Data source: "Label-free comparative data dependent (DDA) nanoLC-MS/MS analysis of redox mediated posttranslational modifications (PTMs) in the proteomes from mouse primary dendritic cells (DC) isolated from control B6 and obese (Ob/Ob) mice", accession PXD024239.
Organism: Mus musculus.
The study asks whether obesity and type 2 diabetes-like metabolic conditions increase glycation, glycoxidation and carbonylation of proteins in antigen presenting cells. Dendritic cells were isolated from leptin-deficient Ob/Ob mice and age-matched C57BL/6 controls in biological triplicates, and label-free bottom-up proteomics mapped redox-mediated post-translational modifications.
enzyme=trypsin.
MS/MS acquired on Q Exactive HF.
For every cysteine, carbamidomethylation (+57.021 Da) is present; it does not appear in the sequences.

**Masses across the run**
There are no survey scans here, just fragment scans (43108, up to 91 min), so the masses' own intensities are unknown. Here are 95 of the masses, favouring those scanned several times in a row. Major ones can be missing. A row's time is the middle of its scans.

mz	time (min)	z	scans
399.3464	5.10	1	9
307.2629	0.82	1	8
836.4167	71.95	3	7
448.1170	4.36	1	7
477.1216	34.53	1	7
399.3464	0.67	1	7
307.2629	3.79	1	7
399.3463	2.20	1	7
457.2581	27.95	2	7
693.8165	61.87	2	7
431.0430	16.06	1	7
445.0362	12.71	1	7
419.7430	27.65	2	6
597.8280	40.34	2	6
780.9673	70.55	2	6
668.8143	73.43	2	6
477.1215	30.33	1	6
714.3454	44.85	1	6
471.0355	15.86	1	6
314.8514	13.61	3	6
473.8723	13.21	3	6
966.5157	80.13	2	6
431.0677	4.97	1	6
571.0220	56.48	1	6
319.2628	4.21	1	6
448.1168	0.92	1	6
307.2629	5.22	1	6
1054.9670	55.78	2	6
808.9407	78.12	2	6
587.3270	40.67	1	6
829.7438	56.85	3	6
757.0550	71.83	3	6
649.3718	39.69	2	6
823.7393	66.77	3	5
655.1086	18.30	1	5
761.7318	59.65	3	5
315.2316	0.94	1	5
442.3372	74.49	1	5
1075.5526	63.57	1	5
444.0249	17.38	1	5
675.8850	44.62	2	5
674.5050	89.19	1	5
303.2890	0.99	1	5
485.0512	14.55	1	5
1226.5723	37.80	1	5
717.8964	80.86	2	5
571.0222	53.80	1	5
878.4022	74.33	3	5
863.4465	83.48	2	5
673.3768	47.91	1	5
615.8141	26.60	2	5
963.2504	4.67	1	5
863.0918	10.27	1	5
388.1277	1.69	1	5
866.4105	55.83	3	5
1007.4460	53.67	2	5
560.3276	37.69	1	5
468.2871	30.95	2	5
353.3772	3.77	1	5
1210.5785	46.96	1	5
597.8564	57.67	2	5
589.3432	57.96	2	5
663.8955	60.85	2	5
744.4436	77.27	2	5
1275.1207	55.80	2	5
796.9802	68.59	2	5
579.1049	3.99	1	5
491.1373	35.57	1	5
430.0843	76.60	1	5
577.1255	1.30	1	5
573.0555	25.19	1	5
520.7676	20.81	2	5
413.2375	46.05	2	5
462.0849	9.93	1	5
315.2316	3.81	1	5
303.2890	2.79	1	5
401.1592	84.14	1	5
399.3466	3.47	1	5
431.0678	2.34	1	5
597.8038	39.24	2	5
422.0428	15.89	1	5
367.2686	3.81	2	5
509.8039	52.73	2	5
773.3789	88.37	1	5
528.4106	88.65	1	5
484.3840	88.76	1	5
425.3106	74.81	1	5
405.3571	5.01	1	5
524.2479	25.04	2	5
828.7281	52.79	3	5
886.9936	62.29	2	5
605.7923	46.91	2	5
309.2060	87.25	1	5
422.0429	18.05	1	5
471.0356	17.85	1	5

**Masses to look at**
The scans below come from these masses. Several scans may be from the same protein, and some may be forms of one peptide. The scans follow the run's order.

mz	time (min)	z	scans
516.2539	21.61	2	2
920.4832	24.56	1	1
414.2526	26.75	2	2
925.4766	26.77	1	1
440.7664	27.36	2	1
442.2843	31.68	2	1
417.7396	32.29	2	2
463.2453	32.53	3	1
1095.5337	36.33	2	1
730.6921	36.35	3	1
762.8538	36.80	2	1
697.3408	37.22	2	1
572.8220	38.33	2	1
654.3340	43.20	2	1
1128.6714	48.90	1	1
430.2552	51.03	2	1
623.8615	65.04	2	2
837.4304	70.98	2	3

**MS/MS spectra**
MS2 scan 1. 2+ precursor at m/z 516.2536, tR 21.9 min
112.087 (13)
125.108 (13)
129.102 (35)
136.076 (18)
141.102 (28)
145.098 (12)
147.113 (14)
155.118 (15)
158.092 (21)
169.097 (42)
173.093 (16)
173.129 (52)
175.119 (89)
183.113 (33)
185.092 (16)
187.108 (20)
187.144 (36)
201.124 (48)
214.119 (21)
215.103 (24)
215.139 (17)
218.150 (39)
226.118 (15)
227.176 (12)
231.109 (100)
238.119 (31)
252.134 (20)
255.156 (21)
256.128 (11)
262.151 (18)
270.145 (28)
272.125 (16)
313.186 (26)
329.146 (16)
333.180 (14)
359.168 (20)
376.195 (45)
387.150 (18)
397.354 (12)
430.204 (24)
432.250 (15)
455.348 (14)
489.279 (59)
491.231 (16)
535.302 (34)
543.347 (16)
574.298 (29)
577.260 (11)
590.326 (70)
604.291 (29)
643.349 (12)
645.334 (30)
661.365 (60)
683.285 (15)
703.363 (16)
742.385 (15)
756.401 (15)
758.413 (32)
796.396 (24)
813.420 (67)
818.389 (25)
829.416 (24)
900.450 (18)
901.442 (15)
Explained peaks: 129.10: y1-H2O; 147.11: y1; 201.12: y2-NH3; 214.12: b3; 218.15: y2; 329.15: b4; 333.18: y3; 432.25: y4; 604.29: y6; 703.36: y7; 818.39: y8
Call: GGVDVGDVDAK (90%)

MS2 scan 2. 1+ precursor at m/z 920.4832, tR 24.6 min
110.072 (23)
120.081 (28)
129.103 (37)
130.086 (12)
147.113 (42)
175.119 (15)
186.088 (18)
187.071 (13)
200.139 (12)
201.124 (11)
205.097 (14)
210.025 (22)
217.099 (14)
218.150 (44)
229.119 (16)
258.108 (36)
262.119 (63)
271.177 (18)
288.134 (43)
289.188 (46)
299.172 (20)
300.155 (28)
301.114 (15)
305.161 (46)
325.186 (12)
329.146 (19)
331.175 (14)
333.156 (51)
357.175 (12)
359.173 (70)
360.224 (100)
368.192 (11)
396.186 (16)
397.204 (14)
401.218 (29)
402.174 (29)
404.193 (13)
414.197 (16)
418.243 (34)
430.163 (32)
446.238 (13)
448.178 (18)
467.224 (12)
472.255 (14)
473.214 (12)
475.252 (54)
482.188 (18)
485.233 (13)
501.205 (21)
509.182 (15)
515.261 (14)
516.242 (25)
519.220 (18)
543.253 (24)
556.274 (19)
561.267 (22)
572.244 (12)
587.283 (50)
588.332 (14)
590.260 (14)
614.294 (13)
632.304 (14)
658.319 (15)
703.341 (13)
Explained peaks: 120.08: imm. F; 129.10: y1-H2O; 147.11: y1; 186.09: internal GGA; 200.14: y2-H2O; 205.10: b2; 218.15: y2; 258.11: internal DAA; 262.12: b3; 271.18: y3-H2O; 289.19: y3; 299.17: internal GGAL; 300.16: internal ALD; 305.16: a4; 329.15: internal DAAA; 333.16: b4; 357.18: internal GALD; 360.22: y4; 418.24: a5; 446.24: b5; 475.25: y5; 543.25: b6-H2O; 561.27: b6; 588.33: y6; 614.29: b7-H2O; 632.30: b7; 703.34: b8
Call: FGGALDAAAK (99%)

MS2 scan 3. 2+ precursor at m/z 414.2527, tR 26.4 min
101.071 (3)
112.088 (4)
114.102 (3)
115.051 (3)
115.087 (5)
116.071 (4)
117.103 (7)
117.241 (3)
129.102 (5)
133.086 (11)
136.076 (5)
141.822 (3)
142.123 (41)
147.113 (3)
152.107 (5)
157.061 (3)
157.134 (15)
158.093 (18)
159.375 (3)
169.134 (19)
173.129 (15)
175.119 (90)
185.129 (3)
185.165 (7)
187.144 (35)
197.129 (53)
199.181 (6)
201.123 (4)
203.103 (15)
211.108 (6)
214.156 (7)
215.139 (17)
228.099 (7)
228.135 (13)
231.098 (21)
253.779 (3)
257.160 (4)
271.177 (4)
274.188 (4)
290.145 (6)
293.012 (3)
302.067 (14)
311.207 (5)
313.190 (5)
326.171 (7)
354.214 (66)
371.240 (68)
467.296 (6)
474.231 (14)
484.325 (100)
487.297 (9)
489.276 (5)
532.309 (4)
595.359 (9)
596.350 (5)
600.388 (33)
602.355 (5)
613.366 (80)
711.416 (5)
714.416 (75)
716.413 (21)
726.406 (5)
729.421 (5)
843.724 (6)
Explained peaks: 112.09: imm. R-NH3; 158.09: y1-NH3; 175.12: y1; 187.14: a2; 197.13: b2-H2O; 203.10: internal TE-CO; 215.14: b2; 231.10: internal TE; 257.16: y2-NH3; 274.19: y2; 326.17: b3-H2O; 354.21: y3-NH3; 371.24: y3; 467.30: y4-NH3; 484.33: y4; 595.36: y5-H2O; 613.37: y5; 714.42: y6
Call: ITELPVR (99%)

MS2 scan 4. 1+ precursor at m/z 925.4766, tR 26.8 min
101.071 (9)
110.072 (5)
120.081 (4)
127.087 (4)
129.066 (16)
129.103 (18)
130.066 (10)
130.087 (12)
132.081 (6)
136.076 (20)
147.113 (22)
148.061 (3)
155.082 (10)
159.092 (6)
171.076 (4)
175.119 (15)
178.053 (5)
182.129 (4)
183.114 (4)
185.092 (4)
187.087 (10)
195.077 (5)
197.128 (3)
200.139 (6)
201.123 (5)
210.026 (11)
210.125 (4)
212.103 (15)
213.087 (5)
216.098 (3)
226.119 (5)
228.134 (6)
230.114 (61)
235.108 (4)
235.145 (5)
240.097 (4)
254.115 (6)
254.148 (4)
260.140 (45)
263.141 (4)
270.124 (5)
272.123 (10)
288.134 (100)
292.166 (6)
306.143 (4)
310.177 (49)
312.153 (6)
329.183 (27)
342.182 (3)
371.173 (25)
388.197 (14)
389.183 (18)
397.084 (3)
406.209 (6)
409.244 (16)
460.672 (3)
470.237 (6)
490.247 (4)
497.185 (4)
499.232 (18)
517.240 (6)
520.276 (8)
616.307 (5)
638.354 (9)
Explained peaks: 101.07: imm. Q; 129.10: y1-H2O; 136.08: imm. Y; 147.11: y1; 159.09: imm. W; 200.14: internal QV-CO; 212.10: internal TQ-H2O; 228.13: internal QV; 230.11: internal TQ; 235.15: internal VY-CO; 260.14: a2; 263.14: internal VY; 288.13: b2; 292.17: y2-H2O; 310.18: y2; 329.18: internal TQV; 389.18: b3; 409.24: y3; 499.23: b4-H2O; 517.24: b4; 520.28: y4-NH3; 616.31: b5; 638.35: y5
Call: TWTQVYK (99%)

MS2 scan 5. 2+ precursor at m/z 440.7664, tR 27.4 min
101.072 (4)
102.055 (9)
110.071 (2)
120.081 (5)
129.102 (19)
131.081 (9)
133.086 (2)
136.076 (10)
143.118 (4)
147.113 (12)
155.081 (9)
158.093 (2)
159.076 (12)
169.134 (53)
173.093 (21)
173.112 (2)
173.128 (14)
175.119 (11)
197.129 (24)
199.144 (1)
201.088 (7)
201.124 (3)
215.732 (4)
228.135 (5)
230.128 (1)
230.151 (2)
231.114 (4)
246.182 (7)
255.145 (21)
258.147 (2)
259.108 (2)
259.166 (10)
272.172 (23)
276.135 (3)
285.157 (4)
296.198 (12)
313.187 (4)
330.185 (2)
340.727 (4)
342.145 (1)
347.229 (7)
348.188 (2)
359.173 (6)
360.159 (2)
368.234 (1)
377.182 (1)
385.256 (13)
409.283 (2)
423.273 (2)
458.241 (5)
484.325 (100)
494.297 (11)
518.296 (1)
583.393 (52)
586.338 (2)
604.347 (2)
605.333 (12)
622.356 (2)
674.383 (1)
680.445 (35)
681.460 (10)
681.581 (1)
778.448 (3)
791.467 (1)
Explained peaks: 102.06: imm. E; 158.09: y1-NH3; 169.13: internal PV-CO; 173.09: a2; 175.12: y1; 197.13: internal PV; 199.14: internal VV; 201.09: b2; 255.15: y2-NH3; 272.17: y2; 296.20: internal PVV; 340.73: y6^2; 368.23: y3-NH3; 385.26: y3; 409.28: internal PVVI; 484.33: y4; 583.39: y5; 680.45: y6
Call: AEPVVIPR (99%)

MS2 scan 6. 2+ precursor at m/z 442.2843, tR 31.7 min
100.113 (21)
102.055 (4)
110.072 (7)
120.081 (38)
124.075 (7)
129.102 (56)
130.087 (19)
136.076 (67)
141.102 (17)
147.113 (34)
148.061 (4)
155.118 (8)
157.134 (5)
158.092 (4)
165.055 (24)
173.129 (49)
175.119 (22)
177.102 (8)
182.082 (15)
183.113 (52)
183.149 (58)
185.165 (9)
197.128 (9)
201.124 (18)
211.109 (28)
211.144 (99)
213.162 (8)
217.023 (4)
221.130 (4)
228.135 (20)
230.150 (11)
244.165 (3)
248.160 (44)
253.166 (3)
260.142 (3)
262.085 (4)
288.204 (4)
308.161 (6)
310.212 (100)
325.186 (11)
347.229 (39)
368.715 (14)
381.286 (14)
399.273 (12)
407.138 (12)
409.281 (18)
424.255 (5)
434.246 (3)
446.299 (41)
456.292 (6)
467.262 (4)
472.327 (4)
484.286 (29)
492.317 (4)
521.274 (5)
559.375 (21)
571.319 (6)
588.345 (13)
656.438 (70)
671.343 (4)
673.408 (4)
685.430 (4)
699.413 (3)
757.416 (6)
Explained peaks: 129.10: y1-H2O; 130.09: y1-NH3; 147.11: y1; 211.11: b2-NH3; 228.14: b2; 230.15: y2-H2O; 248.16: y2; 308.16: b3-NH3; 310.21: internal PLV; 325.19: b3; 347.23: y3; 409.28: internal PLVV; 424.26: internal NPLV; 446.30: y4; 559.38: y5; 656.44: y6
Call: INPLVVTK (99%)

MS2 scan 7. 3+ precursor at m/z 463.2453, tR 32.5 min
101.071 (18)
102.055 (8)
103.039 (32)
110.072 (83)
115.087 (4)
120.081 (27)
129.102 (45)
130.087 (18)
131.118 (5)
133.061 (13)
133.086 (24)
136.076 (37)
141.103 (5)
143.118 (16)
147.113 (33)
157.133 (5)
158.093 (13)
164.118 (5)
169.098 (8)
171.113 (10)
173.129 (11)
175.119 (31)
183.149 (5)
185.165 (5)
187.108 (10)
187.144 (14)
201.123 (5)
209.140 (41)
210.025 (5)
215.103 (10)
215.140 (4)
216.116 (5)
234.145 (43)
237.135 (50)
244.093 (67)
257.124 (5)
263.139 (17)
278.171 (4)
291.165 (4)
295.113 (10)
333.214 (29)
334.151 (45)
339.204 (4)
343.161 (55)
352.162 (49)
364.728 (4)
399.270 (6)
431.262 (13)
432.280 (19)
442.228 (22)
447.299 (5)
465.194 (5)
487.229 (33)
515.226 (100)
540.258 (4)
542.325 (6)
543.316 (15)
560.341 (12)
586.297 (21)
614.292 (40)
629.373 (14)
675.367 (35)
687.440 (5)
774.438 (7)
Explained peaks: 101.07: imm. Q; 110.07: imm. H; 129.10: y1-H2O; 130.09: y1-NH3; 136.08: imm. Y; 147.11: y1; 169.10: internal VS-H2O; 187.11: internal VS; 209.14: a2; 215.10: internal VD; 234.15: y2; 237.14: b2; 244.09: internal DQ; 263.14: internal YV; 333.21: y3; 334.15: b3-H2O; 343.16: internal VDQ; 352.16: b3; 432.28: y4; 442.23: internal VVDQ; 487.23: a4; 515.23: b4; 542.33: y5-H2O; 543.32: y5-NH3; 560.34: y5; 586.30: a5; 614.29: b5; 675.37: y6; 774.44: y7
Call: HVDYVVDQVVSK (99%)

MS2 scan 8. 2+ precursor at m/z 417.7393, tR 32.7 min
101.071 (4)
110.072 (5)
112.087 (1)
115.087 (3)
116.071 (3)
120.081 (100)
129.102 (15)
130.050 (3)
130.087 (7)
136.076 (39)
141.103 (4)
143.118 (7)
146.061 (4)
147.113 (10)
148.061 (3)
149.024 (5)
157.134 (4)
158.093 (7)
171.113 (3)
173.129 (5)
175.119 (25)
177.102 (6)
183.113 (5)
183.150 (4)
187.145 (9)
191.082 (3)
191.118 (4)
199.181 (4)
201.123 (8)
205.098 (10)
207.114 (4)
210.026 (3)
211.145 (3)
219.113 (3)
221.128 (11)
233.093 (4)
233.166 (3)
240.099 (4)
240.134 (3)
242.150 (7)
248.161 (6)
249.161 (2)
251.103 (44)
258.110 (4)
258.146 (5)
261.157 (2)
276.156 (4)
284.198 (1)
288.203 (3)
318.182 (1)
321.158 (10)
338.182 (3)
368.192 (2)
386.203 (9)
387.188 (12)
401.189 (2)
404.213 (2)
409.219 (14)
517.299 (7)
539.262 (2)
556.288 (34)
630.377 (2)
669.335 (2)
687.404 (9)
Explained peaks: 101.07: imm. Q; 120.08: imm. F; 129.10: y1-H2O; 130.09: y1-NH3; 147.11: y1; 177.10: a2; 205.10: b2; 258.15: y2-H2O; 276.16: y2; 284.20: internal GLI; 318.18: b3; 386.20: y3-H2O; 387.19: y3-NH3; 404.21: y3; 517.30: y4; 630.38: y5; 687.40: y6
Call: FGLIQEK (99%)

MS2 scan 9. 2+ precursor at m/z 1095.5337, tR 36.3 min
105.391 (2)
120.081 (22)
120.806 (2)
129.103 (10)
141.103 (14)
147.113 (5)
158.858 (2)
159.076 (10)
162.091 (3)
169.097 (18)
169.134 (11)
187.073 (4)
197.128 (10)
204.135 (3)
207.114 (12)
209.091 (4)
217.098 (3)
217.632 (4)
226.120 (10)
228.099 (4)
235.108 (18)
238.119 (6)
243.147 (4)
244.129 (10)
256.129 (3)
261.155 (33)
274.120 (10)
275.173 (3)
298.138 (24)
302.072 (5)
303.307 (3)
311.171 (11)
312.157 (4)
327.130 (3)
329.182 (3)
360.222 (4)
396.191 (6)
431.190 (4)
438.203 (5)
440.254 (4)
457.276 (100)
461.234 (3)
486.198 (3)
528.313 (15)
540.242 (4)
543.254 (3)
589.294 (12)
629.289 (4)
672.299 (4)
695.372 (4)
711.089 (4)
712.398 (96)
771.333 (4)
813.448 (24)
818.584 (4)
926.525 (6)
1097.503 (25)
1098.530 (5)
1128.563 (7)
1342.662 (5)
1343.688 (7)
Explained peaks: 120.08: imm. F; 129.10: y1-H2O; 141.10: internal PA-CO; 147.11: y1; 159.08: internal GT; 169.10: internal PA; 169.13: internal PV-CO; 187.07: internal EG; 197.13: internal PV; 207.11: a2; 217.10: b2-H2O; 235.11: b2; 238.12: internal GTP-H2O; 243.15: y2-H2O; 244.13: y2-NH3; 256.13: internal GTP; 261.16: y2; 274.12: b3-H2O; 298.14: internal PAE; 311.17: internal PVN; 360.22: y3; 440.25: y4-NH3; 457.28: y4; 528.31: y5; 543.25: b6-H2O; 672.30: b7-H2O; 695.37: y7-NH3; 712.40: y7; 813.45: y8; 926.53: y9; 1342.66: y13
Call: FSGTPAEGTGEETLTPSAPVNK (90%)

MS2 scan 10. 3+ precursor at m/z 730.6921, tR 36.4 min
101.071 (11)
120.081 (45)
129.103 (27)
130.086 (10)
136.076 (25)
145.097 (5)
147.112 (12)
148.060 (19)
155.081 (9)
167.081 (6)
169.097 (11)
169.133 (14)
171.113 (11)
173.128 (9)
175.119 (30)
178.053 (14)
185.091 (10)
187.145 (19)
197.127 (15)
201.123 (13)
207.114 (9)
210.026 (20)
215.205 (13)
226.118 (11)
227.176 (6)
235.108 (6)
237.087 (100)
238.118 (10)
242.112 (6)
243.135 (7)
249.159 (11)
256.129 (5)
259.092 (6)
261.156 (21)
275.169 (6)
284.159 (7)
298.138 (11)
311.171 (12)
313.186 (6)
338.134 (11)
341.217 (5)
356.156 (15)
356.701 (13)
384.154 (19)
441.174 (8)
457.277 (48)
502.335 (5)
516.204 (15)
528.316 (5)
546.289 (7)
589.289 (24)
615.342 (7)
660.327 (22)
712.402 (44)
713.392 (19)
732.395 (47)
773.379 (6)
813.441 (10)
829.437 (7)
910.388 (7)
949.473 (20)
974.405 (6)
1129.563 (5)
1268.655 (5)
The same neutral mass as scan 9, in a different charge state and at about the same time. Shared peaks include that scan's b2, y1, y2, y4, y5, y7 and y8.
Explained peaks: 120.08: imm. F; 129.10: y1-H2O; 130.09: y1-NH3; 147.11: y1; 207.11: a2; 235.11: b2; 238.12: internal GTP-H2O; 256.13: internal GTP; 261.16: y2; 298.14: internal PAE; 311.17: internal PVN; 356.70: y7^2; 457.28: y4; 528.32: y5; 615.34: y6; 712.40: y7; 813.44: y8; 1268.66: y12-NH3
Call: FSGTPAEGTGEETLTPSAPVNK (90%)

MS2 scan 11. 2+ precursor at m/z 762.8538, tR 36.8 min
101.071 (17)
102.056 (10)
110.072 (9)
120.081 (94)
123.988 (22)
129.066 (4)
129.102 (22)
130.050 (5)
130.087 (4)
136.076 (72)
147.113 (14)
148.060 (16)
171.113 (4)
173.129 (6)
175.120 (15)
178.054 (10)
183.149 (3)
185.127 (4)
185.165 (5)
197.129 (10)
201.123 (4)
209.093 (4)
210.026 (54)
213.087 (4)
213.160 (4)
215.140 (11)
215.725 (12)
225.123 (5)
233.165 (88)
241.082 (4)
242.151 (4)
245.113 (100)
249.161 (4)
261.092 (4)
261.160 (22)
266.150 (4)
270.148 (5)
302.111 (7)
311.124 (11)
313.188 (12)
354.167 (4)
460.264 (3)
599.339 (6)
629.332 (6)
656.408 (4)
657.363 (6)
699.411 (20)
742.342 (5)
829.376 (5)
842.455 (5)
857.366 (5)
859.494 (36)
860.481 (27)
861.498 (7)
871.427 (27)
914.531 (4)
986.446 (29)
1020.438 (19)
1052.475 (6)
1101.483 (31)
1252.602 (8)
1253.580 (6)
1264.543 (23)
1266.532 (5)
Explained peaks: 101.07: imm. Q; 102.06: imm. E; 120.08: imm. F; 130.05: y1-H2O; 136.08: imm. Y; 148.06: y1; 233.17: a2; 245.11: y2; 261.16: b2; 629.33: y5; 871.43: y7; 986.45: y8; 1052.48: b8; 1101.48: y9; 1264.54: y10
Call: FLYDDNQRVEPE (99%)

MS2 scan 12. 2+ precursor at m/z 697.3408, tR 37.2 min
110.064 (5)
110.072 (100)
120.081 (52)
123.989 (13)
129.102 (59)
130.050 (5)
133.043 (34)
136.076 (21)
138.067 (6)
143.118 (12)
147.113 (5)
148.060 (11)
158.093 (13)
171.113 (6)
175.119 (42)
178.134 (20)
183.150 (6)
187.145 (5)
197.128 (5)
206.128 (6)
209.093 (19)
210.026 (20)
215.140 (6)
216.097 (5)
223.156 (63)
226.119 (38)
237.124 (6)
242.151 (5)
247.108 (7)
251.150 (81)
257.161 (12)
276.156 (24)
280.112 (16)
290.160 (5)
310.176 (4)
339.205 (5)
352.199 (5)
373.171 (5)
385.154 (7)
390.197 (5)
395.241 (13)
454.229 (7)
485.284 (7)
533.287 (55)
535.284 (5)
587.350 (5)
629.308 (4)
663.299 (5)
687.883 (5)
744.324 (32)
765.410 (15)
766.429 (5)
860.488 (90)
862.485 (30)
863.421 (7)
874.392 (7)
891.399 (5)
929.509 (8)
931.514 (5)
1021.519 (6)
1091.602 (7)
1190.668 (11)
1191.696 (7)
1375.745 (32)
Explained peaks: 110.07: imm. H; 120.08: imm. F; 130.05: y1-H2O; 136.08: imm. Y; 148.06: y1; 223.16: a2; 251.15: b2; 276.16: y2; 352.20: b3; 373.17: y3-NH3; 390.20: y3; 629.31: b5; 744.32: b6; 891.40: b7
Call: HLTYNDFINKE (99%)

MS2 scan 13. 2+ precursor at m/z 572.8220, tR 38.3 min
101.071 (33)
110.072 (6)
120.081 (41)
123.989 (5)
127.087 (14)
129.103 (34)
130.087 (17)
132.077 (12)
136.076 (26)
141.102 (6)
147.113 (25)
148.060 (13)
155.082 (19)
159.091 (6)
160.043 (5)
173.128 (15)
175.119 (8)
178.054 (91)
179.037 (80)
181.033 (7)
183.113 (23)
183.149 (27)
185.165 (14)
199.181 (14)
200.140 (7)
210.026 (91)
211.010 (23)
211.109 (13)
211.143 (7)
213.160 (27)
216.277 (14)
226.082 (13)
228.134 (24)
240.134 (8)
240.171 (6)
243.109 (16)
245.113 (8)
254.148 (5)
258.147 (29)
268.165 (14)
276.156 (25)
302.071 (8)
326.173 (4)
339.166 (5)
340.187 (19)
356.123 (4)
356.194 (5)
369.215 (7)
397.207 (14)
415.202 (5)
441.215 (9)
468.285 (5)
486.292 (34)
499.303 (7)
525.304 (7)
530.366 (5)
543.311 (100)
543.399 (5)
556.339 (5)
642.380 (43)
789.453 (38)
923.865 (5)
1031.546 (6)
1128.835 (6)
Explained peaks: 101.07: imm. Q; 120.08: imm. F; 129.10: y1-H2O; 130.09: y1-NH3; 147.11: y1; 200.14: a2; 211.11: b2-NH3; 228.13: b2; 254.15: internal VGP; 258.15: y2-H2O; 268.17: internal GPL; 276.16: y2; 339.17: b3-NH3; 340.19: internal PLE; 356.19: b3; 397.21: internal GPLE; 468.29: y4-H2O; 486.29: y4; 525.30: y5-H2O; 543.31: y5; 642.38: y6; 789.45: y7; 1031.55: y9
Call: INQFVGPLEK (99%)

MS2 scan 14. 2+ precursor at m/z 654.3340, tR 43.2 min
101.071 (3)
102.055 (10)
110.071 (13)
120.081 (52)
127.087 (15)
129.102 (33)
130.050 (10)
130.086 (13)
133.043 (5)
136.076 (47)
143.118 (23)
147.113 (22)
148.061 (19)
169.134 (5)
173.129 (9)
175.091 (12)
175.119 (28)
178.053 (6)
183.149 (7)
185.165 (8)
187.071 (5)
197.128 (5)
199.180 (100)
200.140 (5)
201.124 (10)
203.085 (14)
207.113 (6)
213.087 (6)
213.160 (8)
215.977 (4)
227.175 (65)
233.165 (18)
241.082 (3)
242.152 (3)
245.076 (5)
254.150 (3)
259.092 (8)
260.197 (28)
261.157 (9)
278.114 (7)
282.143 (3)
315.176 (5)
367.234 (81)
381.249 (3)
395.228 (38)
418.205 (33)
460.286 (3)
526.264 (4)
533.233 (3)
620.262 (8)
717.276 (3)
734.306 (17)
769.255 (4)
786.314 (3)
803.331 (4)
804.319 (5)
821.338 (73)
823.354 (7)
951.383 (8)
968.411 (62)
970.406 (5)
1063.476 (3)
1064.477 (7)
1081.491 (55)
Explained peaks: 102.06: imm. E; 120.08: imm. F; 175.12: y1; 199.18: a2; 227.18: b2; 418.21: y3; 533.23: y4; 620.26: y5; 717.28: y6-NH3; 734.31: y6; 803.33: y7-H2O; 804.32: y7-NH3; 821.34: y7; 951.38: y8-NH3; 968.41: y8; 1063.48: y9-H2O; 1081.49: y9
Call: LILFSNSDNER (99%)

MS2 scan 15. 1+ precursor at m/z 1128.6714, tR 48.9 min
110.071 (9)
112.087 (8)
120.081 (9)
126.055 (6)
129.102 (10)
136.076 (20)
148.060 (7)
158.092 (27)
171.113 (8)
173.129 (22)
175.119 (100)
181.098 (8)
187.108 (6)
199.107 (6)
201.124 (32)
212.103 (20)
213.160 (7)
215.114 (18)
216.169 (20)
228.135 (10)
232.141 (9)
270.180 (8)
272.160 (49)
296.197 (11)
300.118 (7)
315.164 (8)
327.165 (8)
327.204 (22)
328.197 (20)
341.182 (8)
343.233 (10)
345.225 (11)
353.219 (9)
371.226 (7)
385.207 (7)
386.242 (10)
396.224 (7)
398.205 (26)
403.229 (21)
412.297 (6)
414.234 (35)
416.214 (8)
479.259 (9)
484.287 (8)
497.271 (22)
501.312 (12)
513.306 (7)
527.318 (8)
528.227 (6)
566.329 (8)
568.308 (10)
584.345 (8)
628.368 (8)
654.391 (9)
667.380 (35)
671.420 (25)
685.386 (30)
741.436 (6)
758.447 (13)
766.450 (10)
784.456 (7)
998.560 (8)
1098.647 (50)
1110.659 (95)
Explained peaks: 112.09: imm. R-NH3; 171.11: internal AV; 173.13: a2; 175.12: y1; 187.11: internal VS; 201.12: b2; 213.16: internal VI; 228.14: internal GLG; 232.14: y2; 270.18: internal LGV; 272.16: b3; 315.16: internal AVSG; 327.20: internal GLGV; 343.23: a4; 345.23: y3; 371.23: b4; 497.27: b6-H2O; 501.31: y5; 628.37: b7; 654.39: y7-NH3; 667.38: b8-H2O; 671.42: y7; 685.39: b8; 758.45: y8; 766.45: b9-H2O; 784.46: b9; 1110.66: parent-H2O
Call: SLAVSGLGVIGR (99%)

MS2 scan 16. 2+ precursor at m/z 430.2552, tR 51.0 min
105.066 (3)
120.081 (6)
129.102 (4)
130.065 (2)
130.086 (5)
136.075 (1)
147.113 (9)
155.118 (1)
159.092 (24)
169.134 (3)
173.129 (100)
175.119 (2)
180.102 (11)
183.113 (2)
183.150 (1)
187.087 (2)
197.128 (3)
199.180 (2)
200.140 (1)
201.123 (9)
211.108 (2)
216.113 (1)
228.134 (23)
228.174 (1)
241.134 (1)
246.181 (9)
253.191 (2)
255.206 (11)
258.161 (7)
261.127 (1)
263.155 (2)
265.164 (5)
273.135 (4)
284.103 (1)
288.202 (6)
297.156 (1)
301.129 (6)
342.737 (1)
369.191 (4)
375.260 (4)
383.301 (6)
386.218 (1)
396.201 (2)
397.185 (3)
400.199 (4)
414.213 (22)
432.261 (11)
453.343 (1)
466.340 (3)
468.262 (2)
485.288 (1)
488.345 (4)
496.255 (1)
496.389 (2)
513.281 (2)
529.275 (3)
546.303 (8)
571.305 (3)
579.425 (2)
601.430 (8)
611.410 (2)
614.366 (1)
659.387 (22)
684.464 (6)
Explained peaks: 129.10: y1-H2O; 130.09: y1-NH3; 147.11: y1; 159.09: imm. W; 173.13: a2; 183.11: b2-H2O; 200.14: internal LN-CO; 201.12: b2; 228.13: internal LN; 246.18: y2; 273.14: internal NW-CO; 301.13: internal NW; 400.20: internal NWV; 414.21: internal LNW; 432.26: y3; 513.28: internal LNWV; 529.28: y4-NH3; 546.30: y4; 659.39: y5
Call: SILNWVK (98%)

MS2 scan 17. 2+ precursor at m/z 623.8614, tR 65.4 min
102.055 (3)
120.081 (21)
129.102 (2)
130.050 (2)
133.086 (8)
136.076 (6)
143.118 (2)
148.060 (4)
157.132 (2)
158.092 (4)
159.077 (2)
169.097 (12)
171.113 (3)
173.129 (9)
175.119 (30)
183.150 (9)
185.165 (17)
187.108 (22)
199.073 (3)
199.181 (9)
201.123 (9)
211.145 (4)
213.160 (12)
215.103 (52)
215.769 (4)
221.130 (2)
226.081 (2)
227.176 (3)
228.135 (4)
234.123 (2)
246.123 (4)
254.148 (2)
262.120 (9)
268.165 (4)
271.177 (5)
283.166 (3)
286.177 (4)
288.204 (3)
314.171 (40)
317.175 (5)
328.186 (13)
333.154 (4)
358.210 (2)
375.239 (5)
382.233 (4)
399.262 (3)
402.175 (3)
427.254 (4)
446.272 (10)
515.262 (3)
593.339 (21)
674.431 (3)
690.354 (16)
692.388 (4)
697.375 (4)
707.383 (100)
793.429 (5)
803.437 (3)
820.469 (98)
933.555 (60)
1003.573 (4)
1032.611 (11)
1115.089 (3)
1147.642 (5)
Explained peaks: 120.08: imm. F; 158.09: y1-NH3; 159.08: internal AS; 173.13: internal SL-CO; 175.12: y1; 185.17: internal VL-CO; 187.11: a2; 199.18: internal LI-CO; 201.12: internal SL; 213.16: internal VL; 215.10: b2; 227.18: internal LI; 228.14: internal IN; 234.12: internal NF-CO; 262.12: internal NF; 271.18: y2-NH3; 286.18: a3; 288.20: y2; 314.17: b3; 328.19: internal DVL; 333.15: internal NFA; 358.21: y3-NH3; 375.24: y3; 399.26: a4; 427.25: b4; 446.27: y4; 593.34: y5; 690.35: y6-NH3; 707.38: y6; 803.44: y7-NH3; 820.47: y7; 933.56: y8; 1032.61: y9; 1147.64: y10
Call: VDVLINFASLR (99%)

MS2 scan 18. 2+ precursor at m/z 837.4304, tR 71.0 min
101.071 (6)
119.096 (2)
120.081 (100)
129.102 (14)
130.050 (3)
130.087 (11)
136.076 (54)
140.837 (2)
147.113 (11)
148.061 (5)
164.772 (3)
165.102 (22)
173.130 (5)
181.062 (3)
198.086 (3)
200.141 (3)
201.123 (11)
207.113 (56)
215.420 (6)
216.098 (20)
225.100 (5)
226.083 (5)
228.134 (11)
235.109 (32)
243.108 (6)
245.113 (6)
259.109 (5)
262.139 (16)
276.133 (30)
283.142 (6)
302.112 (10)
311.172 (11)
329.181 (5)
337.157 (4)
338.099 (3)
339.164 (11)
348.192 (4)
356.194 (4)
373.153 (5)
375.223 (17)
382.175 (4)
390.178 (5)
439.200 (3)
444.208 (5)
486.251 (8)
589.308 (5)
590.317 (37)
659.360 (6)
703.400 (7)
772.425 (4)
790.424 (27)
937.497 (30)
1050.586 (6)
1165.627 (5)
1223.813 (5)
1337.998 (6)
Explained peaks: 101.07: imm. Q; 120.08: imm. F; 129.10: y1-H2O; 130.09: y1-NH3; 136.08: imm. Y; 147.11: y1; 173.13: internal SL-CO; 198.09: internal SQ-H2O; 200.14: internal NL-CO; 201.12: internal SL; 207.11: a2; 216.10: internal SQ; 228.13: internal NL; 235.11: b2; 243.11: internal QN; 245.11: y2-NH3; 262.14: y2; 276.13: internal FQ; 311.17: internal LSQ-H2O; 329.18: internal LSQ; 348.19: internal LFS; 356.19: internal QNL; 375.22: y3; 382.18: b3; 390.18: internal FQN; 439.20: internal YFQ; 444.21: internal SQLD; 486.25: y4-NH3; 590.32: y5; 703.40: y6; 772.43: y7-H2O; 790.42: y7; 937.50: y8; 1050.59: y9
Call: AYFQNLFSLSQLDK (99%)

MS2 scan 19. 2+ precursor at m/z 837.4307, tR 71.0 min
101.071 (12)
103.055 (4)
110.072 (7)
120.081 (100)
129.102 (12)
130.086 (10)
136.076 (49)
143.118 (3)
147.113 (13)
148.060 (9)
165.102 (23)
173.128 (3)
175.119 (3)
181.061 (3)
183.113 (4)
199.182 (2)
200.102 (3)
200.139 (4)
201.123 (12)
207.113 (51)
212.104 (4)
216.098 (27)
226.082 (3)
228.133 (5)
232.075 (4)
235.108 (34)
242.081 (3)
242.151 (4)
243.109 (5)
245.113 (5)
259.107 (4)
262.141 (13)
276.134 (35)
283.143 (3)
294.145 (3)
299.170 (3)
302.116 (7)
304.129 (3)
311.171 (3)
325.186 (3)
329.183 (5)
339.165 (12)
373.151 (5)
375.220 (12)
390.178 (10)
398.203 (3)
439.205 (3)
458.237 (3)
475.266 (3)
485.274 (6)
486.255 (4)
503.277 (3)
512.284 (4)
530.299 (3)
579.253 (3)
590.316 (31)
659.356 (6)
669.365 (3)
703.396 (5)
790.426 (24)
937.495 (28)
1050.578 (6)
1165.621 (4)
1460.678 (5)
The same precursor as scan 18 and at about the same time. Shared peaks include scan 18's y1, y2, y3, y5, y6, y7, y8 and y9.
Explained peaks: 101.07: imm. Q; 120.08: imm. F; 129.10: y1-H2O; 130.09: y1-NH3; 136.08: imm. Y; 147.11: y1; 173.13: internal SL-CO; 183.11: internal SL-H2O; 200.14: internal NL-CO; 201.12: internal SL; 207.11: a2; 216.10: internal SQ; 228.13: internal NL; 235.11: b2; 242.15: internal QL; 243.11: internal QN; 245.11: y2-NH3; 262.14: y2; 276.13: internal FQ; 311.17: internal LSQ-H2O; 329.18: internal LSQ; 375.22: y3; 390.18: internal FQN; 485.27: y4-H2O; 486.26: y4-NH3; 503.28: y4; 590.32: y5; 703.40: y6; 790.43: y7; 937.50: y8; 1050.58: y9
Call: AYFQNLFSLSQLDK (99%)

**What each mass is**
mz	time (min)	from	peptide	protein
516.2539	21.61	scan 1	GGVDVGDVDAK	Acly
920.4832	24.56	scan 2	FGGALDAAAK	Acly
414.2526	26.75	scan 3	ITELPVR	Top2b (or a close relative)
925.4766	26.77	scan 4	TWTQVYK	Top2b
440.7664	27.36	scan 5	AEPVVIPR	Top2b
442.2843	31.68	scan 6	INPLVVTK	Acly
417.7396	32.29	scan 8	FGLIQEK	Acad9
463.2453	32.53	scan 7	HVDYVVDQVVSK	Top2b
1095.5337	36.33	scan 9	FSGTPAEGTGEETLTPSAPVNK	Top2b
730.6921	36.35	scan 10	FSGTPAEGTGEETLTPSAPVNK	Top2b
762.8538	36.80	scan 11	FLYDDNQRVEPE	Top2b (or a close relative)
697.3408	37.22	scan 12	HLTYNDFINKE	Top2b
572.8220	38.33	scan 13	INQFVGPLEK	Acad9
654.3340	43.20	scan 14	LILFSNSDNER	Top2b (or a close relative)
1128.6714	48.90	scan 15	SLAVSGLGVIGR	Top2b
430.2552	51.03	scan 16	SILNWVK	Top2b (or a close relative)
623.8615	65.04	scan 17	VDVLINFASLR	Acly
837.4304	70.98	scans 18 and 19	AYFQNLFSLSQLDK	Acad9

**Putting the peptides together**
- Scans 1, 2, 6 and 17: 4 peptides of ATP-citrate synthase (Acly, Q91V92). These scans cover residues 138-148, 202-209, 556-566 and 925-934 of its 1091 residues.
- Scans 3, 4, 5, 7, 9, 10, 11, 12, 14, 15 and 16: 10 peptides of DNA topoisomerase 2-beta (Top2b, Q64511). These scans cover residues 334-345, 419-425, 476-487, 701-722, 837-848, 932-945, 1266-1287 and 1337-1344 of its 1612 residues. 4 of the peptides could also come from a close relative.
- Scans 8, 13, 18 and 19: 3 peptides of Complex I assembly factor ACAD9, mitochondrial (Acad9, Q8JZN5). These scans cover residues 71-80, 343-349 and 579-592 of its 625 residues.